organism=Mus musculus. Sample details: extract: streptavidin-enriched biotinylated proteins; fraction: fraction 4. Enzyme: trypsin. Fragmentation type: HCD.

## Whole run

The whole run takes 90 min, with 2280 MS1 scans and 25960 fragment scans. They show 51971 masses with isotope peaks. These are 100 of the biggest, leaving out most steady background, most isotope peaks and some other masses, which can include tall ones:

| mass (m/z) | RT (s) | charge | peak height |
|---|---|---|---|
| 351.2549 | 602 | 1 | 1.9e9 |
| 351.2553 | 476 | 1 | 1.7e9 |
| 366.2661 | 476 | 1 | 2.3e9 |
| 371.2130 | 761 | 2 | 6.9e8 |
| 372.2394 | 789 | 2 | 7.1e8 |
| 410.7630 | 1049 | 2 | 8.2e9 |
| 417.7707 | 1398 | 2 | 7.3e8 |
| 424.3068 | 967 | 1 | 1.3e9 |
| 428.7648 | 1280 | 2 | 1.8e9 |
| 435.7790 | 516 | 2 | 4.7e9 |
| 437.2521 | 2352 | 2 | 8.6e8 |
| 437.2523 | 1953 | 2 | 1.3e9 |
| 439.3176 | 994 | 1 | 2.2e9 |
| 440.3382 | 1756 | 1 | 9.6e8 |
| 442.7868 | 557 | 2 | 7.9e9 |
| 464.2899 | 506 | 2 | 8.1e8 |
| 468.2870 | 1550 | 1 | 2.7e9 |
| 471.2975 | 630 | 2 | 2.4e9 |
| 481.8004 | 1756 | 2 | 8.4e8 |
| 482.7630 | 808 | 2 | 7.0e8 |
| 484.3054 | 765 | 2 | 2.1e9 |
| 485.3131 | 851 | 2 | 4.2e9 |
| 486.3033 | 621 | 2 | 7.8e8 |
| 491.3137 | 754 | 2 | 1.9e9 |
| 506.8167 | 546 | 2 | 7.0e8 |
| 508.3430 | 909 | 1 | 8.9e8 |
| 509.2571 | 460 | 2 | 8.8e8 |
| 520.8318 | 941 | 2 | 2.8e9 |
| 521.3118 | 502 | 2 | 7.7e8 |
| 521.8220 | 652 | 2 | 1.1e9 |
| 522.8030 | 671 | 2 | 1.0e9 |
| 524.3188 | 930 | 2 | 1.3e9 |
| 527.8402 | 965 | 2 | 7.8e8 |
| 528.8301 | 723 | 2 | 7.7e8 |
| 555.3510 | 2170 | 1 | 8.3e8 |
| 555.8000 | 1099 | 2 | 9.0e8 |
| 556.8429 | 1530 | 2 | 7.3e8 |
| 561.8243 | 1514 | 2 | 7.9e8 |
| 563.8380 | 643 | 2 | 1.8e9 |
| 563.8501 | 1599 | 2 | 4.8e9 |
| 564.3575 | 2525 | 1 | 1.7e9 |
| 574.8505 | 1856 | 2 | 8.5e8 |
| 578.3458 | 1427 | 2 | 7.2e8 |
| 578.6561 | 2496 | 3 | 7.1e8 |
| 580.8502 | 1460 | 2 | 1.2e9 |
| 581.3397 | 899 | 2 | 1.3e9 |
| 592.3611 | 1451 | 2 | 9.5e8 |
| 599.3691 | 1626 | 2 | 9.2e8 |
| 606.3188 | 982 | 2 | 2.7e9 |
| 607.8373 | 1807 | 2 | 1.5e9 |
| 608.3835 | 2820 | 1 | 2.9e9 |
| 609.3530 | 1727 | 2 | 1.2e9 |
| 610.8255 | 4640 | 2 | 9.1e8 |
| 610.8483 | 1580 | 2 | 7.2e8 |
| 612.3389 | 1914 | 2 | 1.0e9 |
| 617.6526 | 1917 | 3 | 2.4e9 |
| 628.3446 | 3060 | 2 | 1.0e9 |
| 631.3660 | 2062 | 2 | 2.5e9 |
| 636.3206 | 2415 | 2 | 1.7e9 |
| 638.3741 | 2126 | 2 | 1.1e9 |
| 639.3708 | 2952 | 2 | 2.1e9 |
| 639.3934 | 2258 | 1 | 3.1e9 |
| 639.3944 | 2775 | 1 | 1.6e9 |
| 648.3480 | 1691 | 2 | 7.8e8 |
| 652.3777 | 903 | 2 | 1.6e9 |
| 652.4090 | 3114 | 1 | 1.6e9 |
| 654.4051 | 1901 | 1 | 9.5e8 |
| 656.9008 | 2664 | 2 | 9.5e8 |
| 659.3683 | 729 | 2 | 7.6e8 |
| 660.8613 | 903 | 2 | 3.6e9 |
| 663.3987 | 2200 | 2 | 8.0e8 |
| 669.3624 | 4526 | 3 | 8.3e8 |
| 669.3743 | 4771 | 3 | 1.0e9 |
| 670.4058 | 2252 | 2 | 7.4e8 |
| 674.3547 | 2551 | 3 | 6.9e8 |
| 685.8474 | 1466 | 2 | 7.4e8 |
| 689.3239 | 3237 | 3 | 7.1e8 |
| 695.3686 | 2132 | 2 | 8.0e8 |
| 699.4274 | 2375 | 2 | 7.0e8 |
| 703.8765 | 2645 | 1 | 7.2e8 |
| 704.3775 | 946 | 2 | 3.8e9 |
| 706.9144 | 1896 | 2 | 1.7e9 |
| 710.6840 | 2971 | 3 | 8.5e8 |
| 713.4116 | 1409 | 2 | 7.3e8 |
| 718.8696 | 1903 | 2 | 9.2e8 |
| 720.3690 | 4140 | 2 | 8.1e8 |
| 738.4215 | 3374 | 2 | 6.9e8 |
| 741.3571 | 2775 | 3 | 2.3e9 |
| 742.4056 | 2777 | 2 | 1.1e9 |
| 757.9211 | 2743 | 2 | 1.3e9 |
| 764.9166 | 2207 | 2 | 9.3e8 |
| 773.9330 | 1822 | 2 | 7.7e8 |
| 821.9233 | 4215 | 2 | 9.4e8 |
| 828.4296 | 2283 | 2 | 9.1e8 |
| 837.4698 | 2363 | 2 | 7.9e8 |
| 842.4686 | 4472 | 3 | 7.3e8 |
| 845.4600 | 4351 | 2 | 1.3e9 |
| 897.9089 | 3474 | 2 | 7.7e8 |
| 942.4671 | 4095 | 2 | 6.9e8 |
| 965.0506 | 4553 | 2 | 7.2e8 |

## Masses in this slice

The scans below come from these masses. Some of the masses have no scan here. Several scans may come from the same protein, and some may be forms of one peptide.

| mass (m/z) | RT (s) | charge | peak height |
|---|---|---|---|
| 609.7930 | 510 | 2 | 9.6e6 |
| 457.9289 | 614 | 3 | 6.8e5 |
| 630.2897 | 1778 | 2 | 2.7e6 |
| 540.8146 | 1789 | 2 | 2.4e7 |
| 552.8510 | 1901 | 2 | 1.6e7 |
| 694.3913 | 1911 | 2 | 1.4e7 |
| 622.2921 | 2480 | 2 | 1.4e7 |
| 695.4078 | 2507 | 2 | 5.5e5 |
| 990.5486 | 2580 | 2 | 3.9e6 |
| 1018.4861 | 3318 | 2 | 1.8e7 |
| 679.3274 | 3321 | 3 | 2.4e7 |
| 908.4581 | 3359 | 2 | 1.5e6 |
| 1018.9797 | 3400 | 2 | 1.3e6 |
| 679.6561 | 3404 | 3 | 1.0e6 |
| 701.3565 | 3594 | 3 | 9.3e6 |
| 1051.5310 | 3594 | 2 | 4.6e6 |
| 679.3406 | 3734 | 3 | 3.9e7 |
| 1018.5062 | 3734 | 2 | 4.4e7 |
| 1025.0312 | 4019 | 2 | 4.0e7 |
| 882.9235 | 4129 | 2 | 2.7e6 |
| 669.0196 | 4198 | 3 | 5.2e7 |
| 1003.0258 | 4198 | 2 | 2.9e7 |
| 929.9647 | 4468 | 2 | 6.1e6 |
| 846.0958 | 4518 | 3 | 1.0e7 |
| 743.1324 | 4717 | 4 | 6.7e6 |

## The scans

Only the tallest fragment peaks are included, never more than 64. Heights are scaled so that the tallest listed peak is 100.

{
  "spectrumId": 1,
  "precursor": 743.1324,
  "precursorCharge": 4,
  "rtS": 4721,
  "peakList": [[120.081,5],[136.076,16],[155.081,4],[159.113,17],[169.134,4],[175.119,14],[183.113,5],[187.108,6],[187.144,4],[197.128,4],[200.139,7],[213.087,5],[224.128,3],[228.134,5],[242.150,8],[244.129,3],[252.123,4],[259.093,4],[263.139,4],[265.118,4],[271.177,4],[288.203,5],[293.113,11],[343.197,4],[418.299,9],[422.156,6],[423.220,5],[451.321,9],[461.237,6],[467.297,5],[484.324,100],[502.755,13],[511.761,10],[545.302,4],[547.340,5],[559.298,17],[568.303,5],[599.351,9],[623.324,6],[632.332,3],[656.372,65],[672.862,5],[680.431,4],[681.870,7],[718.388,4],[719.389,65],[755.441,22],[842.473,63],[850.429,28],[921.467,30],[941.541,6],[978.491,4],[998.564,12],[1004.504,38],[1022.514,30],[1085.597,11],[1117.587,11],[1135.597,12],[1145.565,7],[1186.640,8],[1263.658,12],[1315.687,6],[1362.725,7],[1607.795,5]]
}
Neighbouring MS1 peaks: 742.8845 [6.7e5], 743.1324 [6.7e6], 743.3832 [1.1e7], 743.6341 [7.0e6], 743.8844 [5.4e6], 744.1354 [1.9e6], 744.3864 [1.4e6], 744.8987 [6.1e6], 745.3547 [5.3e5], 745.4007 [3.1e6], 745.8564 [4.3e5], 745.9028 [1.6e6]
Best hit: (+304.21)-LEGDMATIQVYEETSGVSVGDPVLR
Certainty: near certain, 99%
Protein: V-type proton ATPase catalytic subunit A (Atp6v1a, P50516)
Matched peaks:
  175.119 y1
  288.203 y2
  484.324 y4
  599.351 y5
  656.372 y6
  755.441 y7
  842.473 y8
  941.541 y9
  998.564 y10
  1085.597 y11
  1186.640 y12
  1315.687 y13
  1607.795 y15
  418.299 b1
  547.340 b2
  719.389 b4
  850.429 b5
  921.467 b6
  1022.514 b7
  1135.597 b8
  1263.658 b9
  1362.725 b10
  271.177 y2-NH3
  467.297 y4-NH3
  1004.504 b7-H2O
  1117.587 b8-H2O
  159.113 internal VS-CO
  169.134 internal PV-CO
  187.108 internal VS
  197.128 internal PV
  200.139 internal QV-CO
  213.087 internal DP
  228.134 internal QV
  242.150 internal IQ
  244.129 internal SGV
  259.093 internal EE
  263.139 internal VY
  265.118 internal YE-CO
  293.113 internal YE
  343.197 internal TIQ
  422.156 internal YEE
  136.076 imm Y

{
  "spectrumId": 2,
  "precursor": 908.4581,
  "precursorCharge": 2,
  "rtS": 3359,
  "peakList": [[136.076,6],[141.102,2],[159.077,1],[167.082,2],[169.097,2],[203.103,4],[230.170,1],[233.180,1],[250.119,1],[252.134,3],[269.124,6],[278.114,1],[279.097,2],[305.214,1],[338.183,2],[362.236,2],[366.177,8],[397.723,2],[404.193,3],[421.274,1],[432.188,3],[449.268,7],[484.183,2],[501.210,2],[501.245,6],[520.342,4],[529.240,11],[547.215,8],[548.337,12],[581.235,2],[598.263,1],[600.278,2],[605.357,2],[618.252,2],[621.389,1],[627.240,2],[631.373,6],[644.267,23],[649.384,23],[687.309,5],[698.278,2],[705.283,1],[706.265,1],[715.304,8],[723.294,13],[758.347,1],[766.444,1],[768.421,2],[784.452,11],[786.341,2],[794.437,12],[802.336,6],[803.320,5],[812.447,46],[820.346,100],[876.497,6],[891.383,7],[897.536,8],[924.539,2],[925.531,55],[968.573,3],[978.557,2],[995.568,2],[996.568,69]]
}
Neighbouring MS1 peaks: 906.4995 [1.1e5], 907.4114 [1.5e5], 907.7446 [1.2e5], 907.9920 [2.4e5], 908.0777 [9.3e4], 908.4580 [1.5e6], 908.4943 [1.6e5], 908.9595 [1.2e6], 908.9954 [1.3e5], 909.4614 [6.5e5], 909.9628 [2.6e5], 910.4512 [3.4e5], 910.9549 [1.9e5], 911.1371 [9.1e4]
Best hit: (+304.21)-GSVTYIAPPGNYDAS
Certainty: near certain, 99%
Protein: V-type proton ATPase catalytic subunit A (Atp6v1a, P50516)
Matched peaks:
  723.294 y7
  820.346 y8
  891.383 y9
  362.236 b1
  449.268 b2
  548.337 b3
  649.384 b4
  812.447 b5
  925.531 b6
  996.568 b7
  159.077 y2-H2O
  705.283 y7-H2O
  706.265 y7-NH3
  802.336 y8-H2O
  803.320 y8-NH3
  631.373 b4-H2O
  794.437 b5-H2O
  978.557 b7-H2O
  421.274 a2
  520.342 a3
  621.389 a4
  784.452 a5
  897.536 a6
  968.573 a7
  141.102 internal AP-CO
  169.097 internal AP
  250.119 internal NY-CO
  252.134 internal PPG
  269.124 internal PGN
  278.114 internal NY
  279.097 internal YD
  366.177 internal PPGN
  432.188 internal PGNY
  529.240 internal PPGNY
  547.215 internal PGNYD
  618.252 internal PGNYDA
  644.267 internal PPGNYD
  136.076 imm Y
  305.214 whole tag

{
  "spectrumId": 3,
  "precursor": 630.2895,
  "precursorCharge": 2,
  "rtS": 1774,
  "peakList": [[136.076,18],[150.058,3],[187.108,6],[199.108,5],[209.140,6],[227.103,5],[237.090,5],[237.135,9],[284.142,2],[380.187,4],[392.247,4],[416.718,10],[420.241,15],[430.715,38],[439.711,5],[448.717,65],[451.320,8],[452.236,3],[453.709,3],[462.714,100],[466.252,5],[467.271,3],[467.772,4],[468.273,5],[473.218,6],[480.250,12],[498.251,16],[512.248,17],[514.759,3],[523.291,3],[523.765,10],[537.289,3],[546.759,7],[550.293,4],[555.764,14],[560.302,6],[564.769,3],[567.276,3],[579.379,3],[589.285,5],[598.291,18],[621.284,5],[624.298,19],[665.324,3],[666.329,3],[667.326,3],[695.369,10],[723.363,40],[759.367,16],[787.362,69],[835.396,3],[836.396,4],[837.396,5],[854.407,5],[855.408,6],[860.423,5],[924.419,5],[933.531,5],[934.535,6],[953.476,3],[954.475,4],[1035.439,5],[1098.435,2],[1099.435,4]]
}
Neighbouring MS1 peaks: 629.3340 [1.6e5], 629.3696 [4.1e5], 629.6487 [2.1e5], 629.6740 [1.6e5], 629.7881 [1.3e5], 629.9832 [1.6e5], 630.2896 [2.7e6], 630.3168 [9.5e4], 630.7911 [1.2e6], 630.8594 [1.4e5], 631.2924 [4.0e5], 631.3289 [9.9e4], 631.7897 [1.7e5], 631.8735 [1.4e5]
Best hit: (+304.21)-DM(+15.99)GYHVSM
Certainty: near certain, 99%
Protein: V-type proton ATPase catalytic subunit A (Atp6v1a, P50516)
Matched peaks:
  150.058 y1
  237.090 y2
  473.218 y4
  420.241 b1
  567.276 b2
  624.298 b3
  787.362 b4
  924.419 b5
  462.714 b5(2+)
  512.248 b6(2+)
  555.764 b7(2+)
  560.302 b3-CH4SO
  723.363 b4-CH4SO
  860.423 b5-CH4SO
  453.709 b5-H2O(2+)
  546.759 b7-H2O(2+)
  392.247 a1
  759.367 a4
  598.291 prec-CH4SO(2+)
  621.284 prec-H2O(2+)
  187.108 internal VS
  209.140 internal HV-CO
  237.135 internal HV
  136.076 imm Y

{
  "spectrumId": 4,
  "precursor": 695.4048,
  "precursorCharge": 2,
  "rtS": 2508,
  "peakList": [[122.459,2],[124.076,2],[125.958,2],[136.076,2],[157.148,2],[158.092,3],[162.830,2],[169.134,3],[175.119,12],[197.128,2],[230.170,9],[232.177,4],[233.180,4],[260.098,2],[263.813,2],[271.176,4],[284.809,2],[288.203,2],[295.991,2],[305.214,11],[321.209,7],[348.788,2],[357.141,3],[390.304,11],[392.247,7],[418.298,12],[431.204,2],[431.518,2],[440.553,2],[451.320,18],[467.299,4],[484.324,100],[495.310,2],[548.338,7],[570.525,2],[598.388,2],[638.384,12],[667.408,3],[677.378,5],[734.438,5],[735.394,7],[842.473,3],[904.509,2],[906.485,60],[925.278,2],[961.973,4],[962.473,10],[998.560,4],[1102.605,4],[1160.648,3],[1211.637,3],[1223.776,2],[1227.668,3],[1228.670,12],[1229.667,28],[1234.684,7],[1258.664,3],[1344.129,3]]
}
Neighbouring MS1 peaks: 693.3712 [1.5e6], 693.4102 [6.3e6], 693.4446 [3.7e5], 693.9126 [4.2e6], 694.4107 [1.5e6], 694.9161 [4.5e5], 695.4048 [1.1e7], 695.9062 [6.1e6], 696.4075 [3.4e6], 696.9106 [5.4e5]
Against scan 1, the neutral mass is about 1579.71 Da lighter. Shared peaks include scan 1's y1, y2, y4, y8 and y10.
Best hit: (+304.21)-SGVSVGDPVLR
Certainty: near certain, 99%
Protein: V-type proton ATPase catalytic subunit A (Atp6v1a, P50516)
Matched peaks:
  175.119 y1
  288.203 y2
  484.324 y4
  842.473 y8
  998.560 y10
  392.247 b1
  548.338 b3
  734.438 b5
  906.485 b7
  1102.605 b9
  158.092 y1-NH3
  271.176 y2-NH3
  467.299 y4-NH3
  169.134 internal PV-CO
  197.128 internal PV
  305.214 whole tag

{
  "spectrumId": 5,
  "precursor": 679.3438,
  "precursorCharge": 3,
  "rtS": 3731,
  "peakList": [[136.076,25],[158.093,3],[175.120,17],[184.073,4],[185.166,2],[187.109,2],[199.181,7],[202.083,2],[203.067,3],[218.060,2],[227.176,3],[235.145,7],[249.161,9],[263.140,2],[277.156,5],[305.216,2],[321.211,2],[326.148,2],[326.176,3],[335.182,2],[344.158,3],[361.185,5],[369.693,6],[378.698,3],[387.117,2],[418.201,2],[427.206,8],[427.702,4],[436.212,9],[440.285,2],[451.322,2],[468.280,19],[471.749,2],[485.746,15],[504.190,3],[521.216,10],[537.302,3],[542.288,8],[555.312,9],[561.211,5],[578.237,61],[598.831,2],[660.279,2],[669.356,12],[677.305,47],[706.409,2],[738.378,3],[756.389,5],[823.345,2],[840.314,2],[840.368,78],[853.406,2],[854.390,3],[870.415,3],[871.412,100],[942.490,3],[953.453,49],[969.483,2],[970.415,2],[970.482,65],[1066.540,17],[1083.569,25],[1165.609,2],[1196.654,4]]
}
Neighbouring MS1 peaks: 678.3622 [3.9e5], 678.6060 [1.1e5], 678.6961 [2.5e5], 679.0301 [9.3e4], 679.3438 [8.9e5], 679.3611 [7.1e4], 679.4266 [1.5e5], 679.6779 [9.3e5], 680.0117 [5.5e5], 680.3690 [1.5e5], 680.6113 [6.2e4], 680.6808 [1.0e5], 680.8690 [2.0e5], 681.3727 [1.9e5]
Best hit: (+304.21)-YSNSDVIIYVGC(+57.02)GER
Certainty: near certain, 99%
Protein: V-type proton ATPase catalytic subunit A (Atp6v1a, P50516)
Matched peaks:
  175.120 y1
  361.185 y3
  521.216 y4
  578.237 y5
  677.305 y6
  840.368 y7
  953.453 y8
  1066.540 y9
  1165.609 y10
  468.280 b1
  555.312 b2
  669.356 b3
  756.389 b4
  871.412 b5
  970.482 b6
  1083.569 b7
  1196.654 b8
  158.093 y1-NH3
  344.158 y3-NH3
  504.190 y4-NH3
  561.211 y5-NH3
  660.279 y6-NH3
  823.345 y7-NH3
  537.302 b2-H2O
  738.378 b4-H2O
  853.406 b5-H2O
  854.390 b5-NH3
  440.285 a1
  942.490 a6
  184.073 internal SN-H2O
  199.181 internal II-CO
  202.083 internal SN
  203.067 internal SD
  218.060 internal GC(+57.02)
  227.176 internal II
  235.145 internal YV-CO
  249.161 internal IY-CO
  263.140 internal YV
  277.156 internal IY
  136.076 imm Y
  305.216 whole tag

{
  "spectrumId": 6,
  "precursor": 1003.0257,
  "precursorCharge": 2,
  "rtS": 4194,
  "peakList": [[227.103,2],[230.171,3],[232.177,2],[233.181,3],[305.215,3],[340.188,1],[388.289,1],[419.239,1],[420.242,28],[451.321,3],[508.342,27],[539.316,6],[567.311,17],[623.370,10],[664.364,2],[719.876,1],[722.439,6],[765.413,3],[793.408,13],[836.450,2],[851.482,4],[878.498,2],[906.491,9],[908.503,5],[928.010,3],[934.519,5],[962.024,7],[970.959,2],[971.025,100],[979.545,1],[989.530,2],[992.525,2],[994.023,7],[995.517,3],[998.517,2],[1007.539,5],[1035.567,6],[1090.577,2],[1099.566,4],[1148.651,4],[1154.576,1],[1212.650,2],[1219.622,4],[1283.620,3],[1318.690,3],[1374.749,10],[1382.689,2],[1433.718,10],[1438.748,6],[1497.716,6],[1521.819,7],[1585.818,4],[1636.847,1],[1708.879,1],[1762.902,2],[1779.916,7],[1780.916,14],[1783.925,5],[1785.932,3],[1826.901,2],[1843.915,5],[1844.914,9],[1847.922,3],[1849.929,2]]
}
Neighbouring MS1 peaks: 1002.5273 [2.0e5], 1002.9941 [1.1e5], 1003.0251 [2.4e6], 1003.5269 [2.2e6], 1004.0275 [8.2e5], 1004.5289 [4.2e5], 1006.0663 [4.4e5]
Best hit: (+304.21)-DFPELTM(+15.99)EVDGK(+304.21)
Certainty: near certain, 99%
Protein: V-type proton ATPase catalytic subunit A (Atp6v1a, P50516)
Matched peaks:
  451.321 y1
  508.342 y2
  623.370 y3
  722.439 y4
  851.482 y5
  998.517 y6
  1099.566 y7
  1212.650 y8
  1438.748 y10
  719.876 y10(2+)
  1585.818 y11
  420.242 b1
  567.311 b2
  664.364 b3
  793.408 b4
  906.491 b5
  1007.539 b6
  1154.576 b7
  1283.620 b8
  1382.689 b9
  1497.716 b10
  934.519 y6-CH4SO
  1035.567 y7-CH4SO
  1148.651 y8-CH4SO
  1374.749 y10-CH4SO
  1521.819 y11-CH4SO
  989.530 b6-H2O
  1090.577 b7-CH4SO
  1219.622 b8-CH4SO
  1318.690 b9-CH4SO
  1433.718 b10-CH4SO
  539.316 a2
  765.413 a4
  878.498 a5
  979.545 a6
  971.025 prec-CH4SO(2+)
  994.023 prec-H2O(2+)
  227.103 internal PE
  340.188 internal PEL
  305.215 whole tag

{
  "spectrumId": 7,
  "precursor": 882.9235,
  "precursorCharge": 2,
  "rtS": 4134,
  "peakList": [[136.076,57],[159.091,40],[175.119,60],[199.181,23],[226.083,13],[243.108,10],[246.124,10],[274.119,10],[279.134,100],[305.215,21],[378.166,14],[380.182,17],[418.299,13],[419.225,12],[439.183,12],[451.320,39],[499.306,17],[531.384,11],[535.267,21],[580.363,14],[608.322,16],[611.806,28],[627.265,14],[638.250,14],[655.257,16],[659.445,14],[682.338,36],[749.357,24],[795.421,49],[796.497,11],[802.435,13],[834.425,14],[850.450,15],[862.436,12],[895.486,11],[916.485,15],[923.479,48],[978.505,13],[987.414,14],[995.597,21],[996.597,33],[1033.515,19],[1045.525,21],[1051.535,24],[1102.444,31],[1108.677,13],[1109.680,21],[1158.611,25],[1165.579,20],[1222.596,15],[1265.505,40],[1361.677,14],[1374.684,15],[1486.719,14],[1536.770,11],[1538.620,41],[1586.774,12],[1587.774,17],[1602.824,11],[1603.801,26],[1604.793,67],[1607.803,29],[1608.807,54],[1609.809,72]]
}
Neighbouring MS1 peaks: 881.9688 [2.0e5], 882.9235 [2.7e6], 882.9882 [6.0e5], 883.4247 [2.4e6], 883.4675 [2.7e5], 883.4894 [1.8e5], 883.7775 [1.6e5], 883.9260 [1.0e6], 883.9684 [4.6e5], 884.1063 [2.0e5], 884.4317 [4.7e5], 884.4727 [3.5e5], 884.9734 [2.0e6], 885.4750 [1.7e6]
Best hit: (+304.21)-DDFLQQNGYTPY
Certainty: near certain, 99%
Protein: V-type proton ATPase catalytic subunit A (Atp6v1a, P50516)
Matched peaks:
  279.134 y2
  380.182 y3
  535.267 b2
  682.338 b3
  795.421 b4
  923.479 b5
  1051.535 b6
  1165.579 b7
  1222.596 b8
  1486.719 b10
  895.486 a5
  136.076 imm Y
  305.215 whole tag

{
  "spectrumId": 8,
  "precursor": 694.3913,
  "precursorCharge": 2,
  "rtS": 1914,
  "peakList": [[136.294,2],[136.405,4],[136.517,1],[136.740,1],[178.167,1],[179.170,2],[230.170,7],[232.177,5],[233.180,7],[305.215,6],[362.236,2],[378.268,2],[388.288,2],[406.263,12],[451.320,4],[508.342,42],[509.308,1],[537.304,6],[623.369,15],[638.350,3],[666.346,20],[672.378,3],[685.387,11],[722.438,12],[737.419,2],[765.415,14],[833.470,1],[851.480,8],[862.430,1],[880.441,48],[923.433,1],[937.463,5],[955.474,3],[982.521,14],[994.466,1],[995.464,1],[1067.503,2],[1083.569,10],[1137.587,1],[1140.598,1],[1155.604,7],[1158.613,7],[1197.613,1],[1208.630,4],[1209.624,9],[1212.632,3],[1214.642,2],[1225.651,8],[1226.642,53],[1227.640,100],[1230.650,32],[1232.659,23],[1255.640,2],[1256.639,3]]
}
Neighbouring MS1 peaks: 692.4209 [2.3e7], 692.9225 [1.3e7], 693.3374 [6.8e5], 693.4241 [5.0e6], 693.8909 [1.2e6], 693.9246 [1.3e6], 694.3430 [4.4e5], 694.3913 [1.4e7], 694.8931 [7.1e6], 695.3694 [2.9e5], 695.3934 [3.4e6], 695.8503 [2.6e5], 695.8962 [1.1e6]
Compared with scan 6, the neutral mass is about 617.27 Da lighter. Recurring here: scan 6's y1, y2, y3, y4 and y5. Shifted by that mass: scan 6's b7 to 537.304 (b2 here), b8 to 666.346 (b3 here), b9 to 765.415 (b4 here), b10 to 880.441 (b5 here).
Best hit: (+304.21)-TMEVDGK(+304.21)
Certainty: near certain, 99%
Protein: V-type proton ATPase catalytic subunit A (Atp6v1a, P50516)
Matched peaks:
  451.320 y1
  508.342 y2
  623.369 y3
  722.438 y4
  851.480 y5
  982.521 y6
  406.263 b1
  537.304 b2
  666.346 b3
  765.415 b4
  880.441 b5
  937.463 b6
  833.470 y5-H2O
  862.430 b5-H2O
  378.268 a1
  509.308 a2
  638.350 a3
  737.419 a4
  685.387 prec-H2O(2+)
  305.215 whole tag

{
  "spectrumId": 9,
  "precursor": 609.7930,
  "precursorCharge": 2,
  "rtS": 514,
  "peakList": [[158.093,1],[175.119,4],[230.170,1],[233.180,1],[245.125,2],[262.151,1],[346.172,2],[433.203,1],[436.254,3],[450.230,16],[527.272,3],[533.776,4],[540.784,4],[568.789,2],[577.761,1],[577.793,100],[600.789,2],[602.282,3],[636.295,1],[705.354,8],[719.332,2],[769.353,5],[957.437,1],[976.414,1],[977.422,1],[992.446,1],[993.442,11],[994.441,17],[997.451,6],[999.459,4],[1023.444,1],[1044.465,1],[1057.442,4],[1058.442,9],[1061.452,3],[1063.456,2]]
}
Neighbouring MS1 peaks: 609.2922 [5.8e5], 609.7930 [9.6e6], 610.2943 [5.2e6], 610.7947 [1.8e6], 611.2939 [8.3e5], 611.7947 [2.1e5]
Best hit: (+304.21)-MM(+15.99)ADSTSR
Certainty: very likely, 95%
Protein: V-type proton ATPase catalytic subunit A (Atp6v1a, P50516)
Matched peaks:
  175.119 y1
  262.151 y2
  450.230 y4
  636.295 y6
  436.254 b1
  769.353 b4
  957.437 b6
  1044.465 b7
  158.093 y1-NH3
  245.125 y2-NH3
  346.172 y3-NH3
  433.203 y4-NH3
  719.332 y7-CH4SO
  705.354 b4-CH4SO
  577.793 prec-CH4SO(2+)
  600.789 prec-H2O(2+)

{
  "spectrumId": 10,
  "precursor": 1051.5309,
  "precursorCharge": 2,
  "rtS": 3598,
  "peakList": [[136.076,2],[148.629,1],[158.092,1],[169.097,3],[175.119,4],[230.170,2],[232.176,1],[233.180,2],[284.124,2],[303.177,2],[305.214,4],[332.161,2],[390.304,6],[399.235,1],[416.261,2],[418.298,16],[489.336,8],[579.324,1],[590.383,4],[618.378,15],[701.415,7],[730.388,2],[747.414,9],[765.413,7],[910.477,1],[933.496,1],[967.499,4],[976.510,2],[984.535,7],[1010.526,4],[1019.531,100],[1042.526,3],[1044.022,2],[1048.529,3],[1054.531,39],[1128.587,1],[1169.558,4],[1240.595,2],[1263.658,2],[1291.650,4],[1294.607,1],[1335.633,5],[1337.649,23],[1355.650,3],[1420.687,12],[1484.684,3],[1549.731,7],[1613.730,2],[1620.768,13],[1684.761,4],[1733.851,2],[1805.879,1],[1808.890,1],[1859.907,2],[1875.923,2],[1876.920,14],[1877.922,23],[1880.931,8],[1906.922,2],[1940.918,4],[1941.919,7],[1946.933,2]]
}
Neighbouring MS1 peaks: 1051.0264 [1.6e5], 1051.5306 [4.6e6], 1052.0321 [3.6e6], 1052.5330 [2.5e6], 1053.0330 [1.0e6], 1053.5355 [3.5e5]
Best hit: (+304.21)-LAEM(+15.99)PADSGYPAYLGAR
Certainty: near certain, 99%
Protein: V-type proton ATPase catalytic subunit A (Atp6v1a, P50516)
Matched peaks:
  175.119 y1
  303.177 y3
  416.261 y4
  579.324 y5
  747.414 y7
  910.477 y8
  967.499 y9
  1054.531 y10
  1169.558 y11
  1240.595 y12
  1337.649 y13
  1484.684 y14
  1613.730 y15
  1684.761 y16
  418.298 b1
  489.336 b2
  618.378 b3
  765.413 b4
  933.496 b6
  1048.529 b7
  1355.650 b10
  158.092 y1-NH3
  399.235 y4-NH3
  730.388 y7-NH3
  1420.687 y14-CH4SO
  1549.731 y15-CH4SO
  1620.768 y16-CH4SO
  701.415 b4-CH4SO
  984.535 b7-CH4SO
  1128.587 b9-CH4SO
  1291.650 b10-CH4SO
  390.304 a1
  590.383 a3
  1019.531 prec-CH4SO(2+)
  1042.526 prec-H2O(2+)
  169.097 internal PA
  284.124 internal PAD
  332.161 internal YPA
  136.076 imm Y
  305.214 whole tag

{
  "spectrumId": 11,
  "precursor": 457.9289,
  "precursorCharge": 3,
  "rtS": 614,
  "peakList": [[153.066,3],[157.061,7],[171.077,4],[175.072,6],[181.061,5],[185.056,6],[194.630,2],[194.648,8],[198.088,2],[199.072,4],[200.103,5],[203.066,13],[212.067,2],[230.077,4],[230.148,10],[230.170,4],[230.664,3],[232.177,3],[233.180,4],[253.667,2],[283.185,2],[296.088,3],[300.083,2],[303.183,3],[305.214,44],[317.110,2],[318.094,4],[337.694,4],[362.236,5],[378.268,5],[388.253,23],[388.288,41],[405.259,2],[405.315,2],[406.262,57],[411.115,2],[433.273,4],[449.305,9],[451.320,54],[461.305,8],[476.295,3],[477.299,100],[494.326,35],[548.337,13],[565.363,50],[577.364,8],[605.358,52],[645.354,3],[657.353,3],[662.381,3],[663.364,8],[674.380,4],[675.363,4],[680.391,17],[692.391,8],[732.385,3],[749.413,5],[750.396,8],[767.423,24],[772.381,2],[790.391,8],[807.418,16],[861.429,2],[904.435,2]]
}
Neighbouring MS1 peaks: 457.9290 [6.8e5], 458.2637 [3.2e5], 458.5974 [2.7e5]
Best hit: (+304.21)-TAQSDNK(+304.21)
Certainty: near certain, 99%
Protein: V-type proton ATPase catalytic subunit A (Atp6v1a, P50516)
Matched peaks:
  451.320 y1
  565.363 y2
  283.185 y2(2+)
  680.391 y3
  767.423 y4
  406.262 b1
  477.299 b2
  605.358 b3
  692.391 b4
  807.418 b5
  548.337 y2-NH3
  662.381 y3-H2O
  663.364 y3-NH3
  749.413 y4-H2O
  750.396 y4-NH3
  674.380 b4-H2O
  675.363 b4-NH3
  790.391 b5-NH3
  904.435 b6-NH3
  378.268 a1
  449.305 a2
  577.364 a3
  175.072 internal SD-CO
  185.056 internal SD-H2O
  200.103 internal AQ
  203.066 internal SD
  230.077 internal DN
  317.110 internal SDN
  305.214 whole tag

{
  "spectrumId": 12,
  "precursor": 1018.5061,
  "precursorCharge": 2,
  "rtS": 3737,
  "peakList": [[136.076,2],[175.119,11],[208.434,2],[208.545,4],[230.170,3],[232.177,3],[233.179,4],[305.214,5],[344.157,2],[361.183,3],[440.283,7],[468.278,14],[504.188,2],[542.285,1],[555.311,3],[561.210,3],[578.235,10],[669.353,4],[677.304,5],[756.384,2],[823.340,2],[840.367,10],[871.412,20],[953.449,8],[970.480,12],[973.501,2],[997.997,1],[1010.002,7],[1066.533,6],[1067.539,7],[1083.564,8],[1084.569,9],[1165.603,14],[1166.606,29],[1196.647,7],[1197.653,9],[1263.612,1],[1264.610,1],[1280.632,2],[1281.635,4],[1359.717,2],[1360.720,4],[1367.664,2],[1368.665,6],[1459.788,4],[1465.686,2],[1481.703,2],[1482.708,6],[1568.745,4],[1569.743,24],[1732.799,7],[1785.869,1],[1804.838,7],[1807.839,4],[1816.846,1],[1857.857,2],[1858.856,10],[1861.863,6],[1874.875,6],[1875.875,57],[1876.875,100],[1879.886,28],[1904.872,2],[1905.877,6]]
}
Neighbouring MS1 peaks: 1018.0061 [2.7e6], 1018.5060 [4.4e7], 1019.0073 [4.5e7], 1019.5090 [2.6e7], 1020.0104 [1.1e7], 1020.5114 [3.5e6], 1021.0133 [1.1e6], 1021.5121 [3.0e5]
The same neutral mass as scan 5, in a different charge state and at about the same time. Shared peaks include scan 5's y1, y3, y5, y6, y7, y8, y9 and y10.
Best hit: (+304.21)-YSNSDVIIYVGC(+57.02)GER
Certainty: near certain, 99%
Protein: V-type proton ATPase catalytic subunit A (Atp6v1a, P50516)
Matched peaks:
  175.119 y1
  361.183 y3
  578.235 y5
  677.304 y6
  840.367 y7
  953.449 y8
  1066.533 y9
  1165.603 y10
  1280.632 y11
  1367.664 y12
  1481.703 y13
  1568.745 y14
  468.278 b1
  555.311 b2
  669.353 b3
  756.384 b4
  871.412 b5
  970.480 b6
  1083.564 b7
  1196.647 b8
  1359.717 b9
  344.157 y3-NH3
  504.188 y4-NH3
  561.210 y5-NH3
  823.340 y7-NH3
  1263.612 y11-NH3
  440.283 a1
  1010.002 prec-NH3(2+)
  136.076 imm Y
  305.214 whole tag
  1067.539 y9 M+1
  1084.569 b7 M+1
  1197.653 b8 M+1
  1264.610 y11-NH3 M+1

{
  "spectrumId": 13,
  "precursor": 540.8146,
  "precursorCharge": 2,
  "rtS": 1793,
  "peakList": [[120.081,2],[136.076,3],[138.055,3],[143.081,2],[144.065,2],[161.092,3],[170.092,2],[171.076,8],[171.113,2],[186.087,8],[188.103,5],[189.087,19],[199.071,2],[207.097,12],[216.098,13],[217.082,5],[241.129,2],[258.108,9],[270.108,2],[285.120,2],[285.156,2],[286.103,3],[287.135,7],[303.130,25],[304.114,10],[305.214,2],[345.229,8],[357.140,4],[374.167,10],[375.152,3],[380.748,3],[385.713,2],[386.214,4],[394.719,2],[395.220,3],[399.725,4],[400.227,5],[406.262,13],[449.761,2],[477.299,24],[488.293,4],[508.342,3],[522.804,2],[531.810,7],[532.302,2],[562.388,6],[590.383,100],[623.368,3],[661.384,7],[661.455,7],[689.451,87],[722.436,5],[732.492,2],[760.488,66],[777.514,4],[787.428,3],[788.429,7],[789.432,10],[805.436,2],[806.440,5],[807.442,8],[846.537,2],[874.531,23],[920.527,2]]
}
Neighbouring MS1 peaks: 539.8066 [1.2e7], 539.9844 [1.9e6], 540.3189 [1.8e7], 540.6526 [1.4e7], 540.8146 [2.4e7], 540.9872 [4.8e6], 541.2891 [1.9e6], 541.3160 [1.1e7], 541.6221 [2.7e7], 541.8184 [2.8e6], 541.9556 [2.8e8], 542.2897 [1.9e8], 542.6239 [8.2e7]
Best hit: (+304.21)-TALVANTS
Certainty: near certain, 99%
Protein: V-type proton ATPase catalytic subunit A (Atp6v1a, P50516)
Matched peaks:
  207.097 y2
  406.262 b1
  477.299 b2
  590.383 b3
  689.451 b4
  760.488 b5
  874.531 b6
  189.087 y2-H2O
  303.130 y3-H2O
  304.114 y3-NH3
  374.167 y4-H2O
  375.152 y4-NH3
  562.388 a3
  661.455 a4
  732.492 a5
  846.537 a6
  531.810 prec-H2O(2+)
  532.302 prec-NH3(2+)
  171.113 internal VA
  186.087 internal AN
  188.103 internal NT-CO
  216.098 internal NT
  285.156 internal VAN
  287.135 internal ANT
  305.214 whole tag

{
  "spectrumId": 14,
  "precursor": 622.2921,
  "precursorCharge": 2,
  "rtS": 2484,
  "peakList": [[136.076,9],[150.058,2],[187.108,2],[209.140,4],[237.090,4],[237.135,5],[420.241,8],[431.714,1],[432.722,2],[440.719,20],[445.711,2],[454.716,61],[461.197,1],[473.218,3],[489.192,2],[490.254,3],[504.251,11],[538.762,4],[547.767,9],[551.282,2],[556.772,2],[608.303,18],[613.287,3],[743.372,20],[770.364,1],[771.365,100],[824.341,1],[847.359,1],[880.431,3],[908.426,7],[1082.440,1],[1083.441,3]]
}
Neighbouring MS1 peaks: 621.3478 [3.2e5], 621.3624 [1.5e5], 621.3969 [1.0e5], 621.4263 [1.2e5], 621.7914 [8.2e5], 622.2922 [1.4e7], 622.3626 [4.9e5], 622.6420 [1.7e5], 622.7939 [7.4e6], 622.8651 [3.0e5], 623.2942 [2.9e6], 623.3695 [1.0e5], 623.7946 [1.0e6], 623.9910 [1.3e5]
Relative to scan 3, the neutral mass is about 15.99 Da lighter. Shared peaks include scan 3's b1, y1, y2 and y4. Shifted by that mass, divided by the ion's charge: that scan's b2 to 551.282, b3 to 608.303, b4 to 771.365, b5 to 908.426, b5(2+) to 454.716.
Best hit: (+304.21)-DMGYHVSM
Certainty: near certain, 99%
Protein: V-type proton ATPase catalytic subunit A (Atp6v1a, P50516)
Matched peaks:
  150.058 y1
  237.090 y2
  473.218 y4
  824.341 y7
  420.241 b1
  551.282 b2
  608.303 b3
  771.365 b4
  908.426 b5
  454.716 b5(2+)
  504.251 b6(2+)
  547.767 b7(2+)
  445.711 b5-H2O(2+)
  538.762 b7-H2O(2+)
  743.372 a4
  880.431 a5
  613.287 prec-H2O(2+)
  187.108 internal VS
  209.140 internal HV-CO
  237.135 internal HV
  489.192 internal MGYH
  136.076 imm Y

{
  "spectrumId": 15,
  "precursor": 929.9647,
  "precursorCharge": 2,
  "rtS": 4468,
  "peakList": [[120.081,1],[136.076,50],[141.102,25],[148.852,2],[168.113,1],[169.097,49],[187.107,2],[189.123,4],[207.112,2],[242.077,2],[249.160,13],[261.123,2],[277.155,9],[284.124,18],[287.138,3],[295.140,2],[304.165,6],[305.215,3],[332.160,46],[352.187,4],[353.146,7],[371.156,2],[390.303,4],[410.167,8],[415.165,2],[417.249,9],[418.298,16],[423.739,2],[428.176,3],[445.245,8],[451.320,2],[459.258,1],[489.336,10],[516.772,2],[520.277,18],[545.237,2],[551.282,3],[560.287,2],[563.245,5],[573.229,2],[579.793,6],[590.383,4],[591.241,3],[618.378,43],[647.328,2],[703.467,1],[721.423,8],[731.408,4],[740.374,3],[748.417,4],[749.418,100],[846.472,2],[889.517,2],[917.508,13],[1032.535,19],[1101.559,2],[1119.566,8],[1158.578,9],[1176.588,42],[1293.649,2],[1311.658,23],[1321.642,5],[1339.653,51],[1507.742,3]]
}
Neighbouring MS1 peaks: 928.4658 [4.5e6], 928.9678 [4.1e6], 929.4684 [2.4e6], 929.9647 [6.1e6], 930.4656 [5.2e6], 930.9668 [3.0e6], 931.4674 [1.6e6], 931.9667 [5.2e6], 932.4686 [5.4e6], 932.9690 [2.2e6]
Against scan 10, this peptide measures about 243.13 Da lighter. Recurring here: that scan's b1, b2 and b3.
Best hit: (+304.21)-LAEMPADSGYPAYLG
Certainty: near certain, 99%
Protein: V-type proton ATPase catalytic subunit A (Atp6v1a, P50516)
Matched peaks:
  189.123 y2
  352.187 y3
  520.277 y5
  418.298 b1
  489.336 b2
  618.378 b3
  749.418 b4
  846.472 b5
  917.508 b6
  1032.535 b7
  1119.566 b8
  1176.588 b9
  1339.653 b10
  1507.742 b12
  731.408 b4-H2O
  1101.559 b8-H2O
  1158.578 b9-H2O
  1321.642 b10-H2O
  390.303 a1
  590.383 a3
  721.423 a4
  889.517 a6
  1311.658 a10
  141.102 internal PA-CO
  169.097 internal PA
  249.160 internal YL-CO
  261.123 internal YP
  277.155 internal YL
  284.124 internal PAD
  332.160 internal YPA
  371.156 internal PADS
  415.165 internal MPAD
  428.176 internal PADSG
  445.245 internal PAYL
  591.241 internal PADSGY
  136.076 imm Y
  305.215 whole tag

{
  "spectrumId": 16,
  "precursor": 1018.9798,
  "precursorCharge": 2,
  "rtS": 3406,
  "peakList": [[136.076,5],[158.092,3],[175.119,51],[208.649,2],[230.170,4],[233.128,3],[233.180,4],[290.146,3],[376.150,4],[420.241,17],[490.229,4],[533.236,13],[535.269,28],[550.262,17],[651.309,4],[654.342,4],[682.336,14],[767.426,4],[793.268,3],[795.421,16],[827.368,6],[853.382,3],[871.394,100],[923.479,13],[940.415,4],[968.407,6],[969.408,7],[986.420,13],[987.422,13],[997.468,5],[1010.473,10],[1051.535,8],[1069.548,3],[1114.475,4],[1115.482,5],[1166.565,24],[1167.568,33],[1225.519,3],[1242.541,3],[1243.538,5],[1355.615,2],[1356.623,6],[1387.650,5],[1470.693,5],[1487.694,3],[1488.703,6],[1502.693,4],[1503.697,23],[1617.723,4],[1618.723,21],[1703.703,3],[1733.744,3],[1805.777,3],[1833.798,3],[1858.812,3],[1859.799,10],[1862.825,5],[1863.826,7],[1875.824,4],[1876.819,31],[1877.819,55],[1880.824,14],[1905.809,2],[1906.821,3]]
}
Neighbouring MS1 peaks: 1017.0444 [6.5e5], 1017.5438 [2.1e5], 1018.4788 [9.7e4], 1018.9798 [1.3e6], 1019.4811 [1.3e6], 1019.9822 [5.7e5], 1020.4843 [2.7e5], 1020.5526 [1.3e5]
Against scan 7, this peptide measures about 272.11 Da heavier. Recurring here: scan 7's b2, b3, b4, b5 and b6.
Best hit: (+304.21)-DDFLQQN(+0.98)GYTPYDR
Certainty: near certain, 99%
Protein: V-type proton ATPase catalytic subunit A (Atp6v1a, P50516)
Matched peaks:
  175.119 y1
  290.146 y2
  550.262 y4
  651.309 y5
  871.394 y7
  986.420 y8
  1114.475 y9
  1242.541 y10
  1355.615 y11
  1502.693 y12
  1617.723 y13
  420.241 b1
  535.269 b2
  682.336 b3
  795.421 b4
  923.479 b5
  1051.535 b6
  1166.565 b7
  1487.694 b10
  1862.825 b13
  158.092 y1-NH3
  533.236 y4-NH3
  853.382 y7-H2O
  968.407 y8-H2O
  1225.519 y10-NH3
  654.342 a3
  767.426 a4
  1010.473 prec-NH3(2+)
  376.150 internal PYD
  136.076 imm Y
  969.408 y8-H2O M+1
  987.422 y8 M+1
  1115.482 y9 M+1
  1167.568 b7 M+1
  1488.703 b10 M+1
  1863.826 b13 M+1

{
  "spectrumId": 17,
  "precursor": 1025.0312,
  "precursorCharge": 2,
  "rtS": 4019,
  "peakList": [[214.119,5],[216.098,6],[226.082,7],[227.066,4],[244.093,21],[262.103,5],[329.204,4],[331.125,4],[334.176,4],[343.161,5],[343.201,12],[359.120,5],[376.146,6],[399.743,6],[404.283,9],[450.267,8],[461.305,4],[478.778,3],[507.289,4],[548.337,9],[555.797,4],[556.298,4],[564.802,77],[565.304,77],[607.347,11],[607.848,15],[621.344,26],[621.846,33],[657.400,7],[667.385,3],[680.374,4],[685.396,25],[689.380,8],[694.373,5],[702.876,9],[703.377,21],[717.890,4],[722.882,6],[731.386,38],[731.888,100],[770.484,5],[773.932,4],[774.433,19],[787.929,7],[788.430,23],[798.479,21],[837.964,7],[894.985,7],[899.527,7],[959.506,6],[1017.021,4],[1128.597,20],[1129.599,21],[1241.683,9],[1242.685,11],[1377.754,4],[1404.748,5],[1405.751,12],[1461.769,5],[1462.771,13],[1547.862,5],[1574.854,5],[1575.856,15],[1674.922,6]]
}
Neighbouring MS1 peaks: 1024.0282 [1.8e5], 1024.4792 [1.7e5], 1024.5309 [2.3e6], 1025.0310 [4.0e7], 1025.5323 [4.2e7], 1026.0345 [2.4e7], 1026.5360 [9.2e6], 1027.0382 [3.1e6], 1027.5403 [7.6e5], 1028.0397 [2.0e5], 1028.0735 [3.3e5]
Best hit: (+304.21)-VGSHITGGDIYGIVNEN
Certainty: near certain, 99%
Protein: V-type proton ATPase catalytic subunit A (Atp6v1a, P50516)
Matched peaks:
  262.103 y2
  376.146 y3
  404.283 b1
  461.305 b2
  548.337 b3
  685.396 b4
  798.479 b5
  899.527 b6
  507.289 b8(2+)
  1128.597 b9
  564.802 b9(2+)
  1241.683 b10
  621.344 b10(2+)
  1404.748 b11
  702.876 b11(2+)
  1461.769 b12
  731.386 b12(2+)
  1574.854 b13
  787.929 b13(2+)
  244.093 y2-H2O
  359.120 y3-NH3
  667.385 b4-H2O
  555.797 b9-H2O(2+)
  657.400 a4
  770.484 a5
  216.098 internal TGG
  331.125 internal TGGD
  334.176 internal IYG
  343.161 internal VNE
  556.298 b9-H2O(2+) M+1
  565.304 b9(2+) M+1
  621.846 b10(2+) M+1
  1129.599 b9 M+1
  1242.685 b10 M+1

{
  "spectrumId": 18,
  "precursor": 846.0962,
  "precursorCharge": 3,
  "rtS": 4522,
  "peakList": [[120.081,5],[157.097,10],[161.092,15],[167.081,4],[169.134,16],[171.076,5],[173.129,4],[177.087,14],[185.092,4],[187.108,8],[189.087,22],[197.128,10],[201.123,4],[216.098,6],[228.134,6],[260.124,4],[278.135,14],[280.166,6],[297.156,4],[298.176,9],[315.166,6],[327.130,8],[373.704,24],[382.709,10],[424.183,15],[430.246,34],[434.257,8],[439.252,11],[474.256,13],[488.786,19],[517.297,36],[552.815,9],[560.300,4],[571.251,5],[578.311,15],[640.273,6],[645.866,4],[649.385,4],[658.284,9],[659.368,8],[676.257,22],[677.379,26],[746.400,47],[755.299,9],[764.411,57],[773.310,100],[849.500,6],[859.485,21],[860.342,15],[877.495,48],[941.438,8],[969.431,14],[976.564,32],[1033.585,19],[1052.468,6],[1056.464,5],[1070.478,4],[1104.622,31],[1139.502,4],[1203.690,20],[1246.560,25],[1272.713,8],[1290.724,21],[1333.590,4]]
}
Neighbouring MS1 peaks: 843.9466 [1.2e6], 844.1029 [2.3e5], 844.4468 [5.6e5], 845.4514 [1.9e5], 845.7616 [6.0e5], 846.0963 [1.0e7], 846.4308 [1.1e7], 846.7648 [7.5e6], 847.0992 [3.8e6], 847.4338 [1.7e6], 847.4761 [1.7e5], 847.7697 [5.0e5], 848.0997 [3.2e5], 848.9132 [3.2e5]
Best hit: (+304.21)-EGSVSIVGAVSPPGGDFSDPVTSA
Certainty: near certain, 99%
Protein: V-type proton ATPase catalytic subunit A (Atp6v1a, P50516)
Matched peaks:
  177.087 y2
  278.135 y3
  474.256 y5
  1246.560 y13
  1333.590 y14
  434.257 b1
  578.311 b3
  677.379 b4
  764.411 b5
  877.495 b6
  976.564 b7
  1033.585 b8
  1104.622 b9
  1203.690 b10
  1290.724 b11
  260.124 y3-H2O
  560.300 b3-H2O
  659.368 b4-H2O
  746.400 b5-H2O
  859.485 b6-H2O
  1272.713 b11-H2O
  649.385 a4
  849.500 a6
  157.097 internal VG
  161.092 internal TS-CO
  167.081 internal SP-H2O
  169.134 internal PV-CO
  171.076 internal TS-H2O
  173.129 internal SI-CO
  185.092 internal SP
  187.108 internal SV
  189.087 internal TS
  197.128 internal PV
  201.123 internal SI
  228.134 internal VGA
  280.166 internal PVT-H2O
  298.176 internal PVT
  315.166 internal GAVS
  327.130 internal PGGD
  424.183 internal PPGGD
  571.251 internal PPGGDF
  120.081 imm F

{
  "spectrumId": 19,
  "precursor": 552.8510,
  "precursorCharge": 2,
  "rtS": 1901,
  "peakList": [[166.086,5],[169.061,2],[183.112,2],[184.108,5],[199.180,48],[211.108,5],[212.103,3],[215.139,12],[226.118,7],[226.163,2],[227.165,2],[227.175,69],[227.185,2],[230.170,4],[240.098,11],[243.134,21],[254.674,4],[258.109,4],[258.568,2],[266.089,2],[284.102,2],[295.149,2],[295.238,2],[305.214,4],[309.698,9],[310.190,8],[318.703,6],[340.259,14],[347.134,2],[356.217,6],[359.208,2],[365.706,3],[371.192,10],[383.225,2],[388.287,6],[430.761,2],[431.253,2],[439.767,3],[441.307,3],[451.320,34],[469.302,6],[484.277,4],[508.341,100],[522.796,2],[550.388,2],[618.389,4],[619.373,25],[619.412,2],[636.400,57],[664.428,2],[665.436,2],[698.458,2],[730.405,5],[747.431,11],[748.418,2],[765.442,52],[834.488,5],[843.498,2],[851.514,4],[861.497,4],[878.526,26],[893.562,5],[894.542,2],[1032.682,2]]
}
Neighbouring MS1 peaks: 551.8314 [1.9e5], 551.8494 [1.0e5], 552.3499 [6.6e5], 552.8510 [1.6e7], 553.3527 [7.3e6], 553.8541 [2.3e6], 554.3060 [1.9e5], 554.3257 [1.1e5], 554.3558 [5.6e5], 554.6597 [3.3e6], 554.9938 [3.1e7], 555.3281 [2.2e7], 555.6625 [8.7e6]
Best hit: LLEIQGK(+304.21)
Certainty: very likely, 95%
Protein: General transcription factor 3C polypeptide 4 (Gtf3c4, Q8BMQ2)
Matched peaks:
  451.320 y1
  508.341 y2
  636.400 y3
  878.526 y5
  439.767 y5(2+)
  227.175 b2
  356.217 b3
  469.302 b4
  618.389 y3-H2O
  619.373 y3-NH3
  861.497 y5-NH3
  430.761 y5-H2O(2+)
  431.253 y5-NH3(2+)
  199.180 a2
  441.307 a4
  215.139 internal LE-CO
  243.134 internal LE
  371.192 internal EIQ
  484.277 internal LEIQ
  305.214 whole tag

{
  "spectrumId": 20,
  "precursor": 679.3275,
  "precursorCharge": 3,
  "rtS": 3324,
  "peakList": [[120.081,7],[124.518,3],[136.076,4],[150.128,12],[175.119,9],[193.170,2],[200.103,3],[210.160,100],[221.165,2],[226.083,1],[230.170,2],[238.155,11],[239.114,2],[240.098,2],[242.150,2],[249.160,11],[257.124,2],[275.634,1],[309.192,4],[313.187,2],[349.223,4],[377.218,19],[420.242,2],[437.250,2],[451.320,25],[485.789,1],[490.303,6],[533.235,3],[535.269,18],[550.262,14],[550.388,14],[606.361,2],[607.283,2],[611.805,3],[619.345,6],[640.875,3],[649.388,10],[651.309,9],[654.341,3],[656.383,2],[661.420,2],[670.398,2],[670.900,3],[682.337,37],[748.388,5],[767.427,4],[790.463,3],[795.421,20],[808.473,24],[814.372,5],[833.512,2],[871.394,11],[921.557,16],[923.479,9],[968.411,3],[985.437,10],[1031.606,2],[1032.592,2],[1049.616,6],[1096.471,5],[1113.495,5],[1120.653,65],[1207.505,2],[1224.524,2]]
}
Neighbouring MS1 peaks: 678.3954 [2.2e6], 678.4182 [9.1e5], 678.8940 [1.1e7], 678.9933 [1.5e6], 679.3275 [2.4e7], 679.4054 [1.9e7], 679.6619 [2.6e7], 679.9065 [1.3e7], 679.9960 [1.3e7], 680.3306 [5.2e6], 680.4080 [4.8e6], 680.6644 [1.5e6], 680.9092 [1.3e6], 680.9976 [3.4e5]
Compared with scan 16, this peptide measures about 0.98 Da lighter. Shared peaks include scan 16's b2, b3, b4, b5, y1, y4, y5 and y7. Shifted by that mass: that scan's y8 to 985.437, y9 to 1113.495.
Best hit: (+304.21)-DDFLQQNGYTPYDR
Certainty: near certain, 99%
Protein: V-type proton ATPase catalytic subunit A (Atp6v1a, P50516)
Matched peaks:
  175.119 y1
  550.262 y4
  275.634 y4(2+)
  651.309 y5
  814.372 y6
  871.394 y7
  985.437 y8
  1113.495 y9
  420.242 b1
  535.269 b2
  682.337 b3
  795.421 b4
  923.479 b5
  533.235 y4-NH3
  968.411 y8-NH3
  1096.471 y9-NH3
  1224.524 y10-NH3
  654.341 a3
  767.427 a4
  120.081 imm F
  136.076 imm Y

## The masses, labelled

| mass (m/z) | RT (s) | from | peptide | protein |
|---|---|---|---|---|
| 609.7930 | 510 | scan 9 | (+304.21)-MM(+15.99)ADSTSR | Atp6v1a |
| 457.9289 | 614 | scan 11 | (+304.21)-TAQSDNK(+304.21) | Atp6v1a |
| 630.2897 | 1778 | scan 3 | (+304.21)-DM(+15.99)GYHVSM | Atp6v1a |
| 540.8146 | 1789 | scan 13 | (+304.21)-TALVANTS | Atp6v1a |
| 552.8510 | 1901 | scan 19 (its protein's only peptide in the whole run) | LLEIQGK(+304.21) | Gtf3c4 (rests on one peptide) |
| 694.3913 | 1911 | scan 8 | (+304.21)-TMEVDGK(+304.21) | Atp6v1a |
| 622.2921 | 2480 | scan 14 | (+304.21)-DMGYHVSM | Atp6v1a |
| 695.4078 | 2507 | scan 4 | (+304.21)-SGVSVGDPVLR | Atp6v1a |
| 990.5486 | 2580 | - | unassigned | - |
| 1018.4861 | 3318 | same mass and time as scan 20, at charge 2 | (+304.21)-DDFLQQNGYTPYDR | Atp6v1a |
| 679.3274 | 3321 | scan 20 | (+304.21)-DDFLQQNGYTPYDR | Atp6v1a |
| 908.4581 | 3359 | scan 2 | (+304.21)-GSVTYIAPPGNYDAS | Atp6v1a |
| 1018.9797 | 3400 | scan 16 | (+304.21)-DDFLQQN(+0.98)GYTPYDR | Atp6v1a |
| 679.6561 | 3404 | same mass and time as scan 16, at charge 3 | (+304.21)-DDFLQQN(+0.98)GYTPYDR | Atp6v1a |
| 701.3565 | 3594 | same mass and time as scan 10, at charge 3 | (+304.21)-LAEM(+15.99)PADSGYPAYLGAR | Atp6v1a |
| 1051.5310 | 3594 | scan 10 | (+304.21)-LAEM(+15.99)PADSGYPAYLGAR | Atp6v1a |
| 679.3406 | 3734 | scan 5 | (+304.21)-YSNSDVIIYVGC(+57.02)GER | Atp6v1a |
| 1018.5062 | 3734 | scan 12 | (+304.21)-YSNSDVIIYVGC(+57.02)GER | Atp6v1a |
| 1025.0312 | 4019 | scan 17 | (+304.21)-VGSHITGGDIYGIVNEN | Atp6v1a |
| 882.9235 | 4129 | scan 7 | (+304.21)-DDFLQQNGYTPY | Atp6v1a |
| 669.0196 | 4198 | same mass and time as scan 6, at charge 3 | (+304.21)-DFPELTM(+15.99)EVDGK(+304.21) | Atp6v1a |
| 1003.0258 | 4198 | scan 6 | (+304.21)-DFPELTM(+15.99)EVDGK(+304.21) | Atp6v1a |
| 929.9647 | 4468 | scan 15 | (+304.21)-LAEMPADSGYPAYLG | Atp6v1a |
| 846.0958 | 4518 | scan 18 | (+304.21)-EGSVSIVGAVSPPGGDFSDPVTSA | Atp6v1a |
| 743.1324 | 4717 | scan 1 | (+304.21)-LEGDMATIQVYEETSGVSVGDPVLR | Atp6v1a |

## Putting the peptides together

- Scans 1, 2, 3, 4, 5, 6, 7, 8, 9, 10, 11, 12, 13, 14, 15, 16, 17, 18 and 20: 16 peptides of V-type proton ATPase catalytic subunit A (Atp6v1a, P50516). These scans cover residues 57-81, 143-159, 174-188, 266-280, 290-301, 309-316, 339-353, 365-381, 401-424, 517-530 and 558-564 of its 617 residues.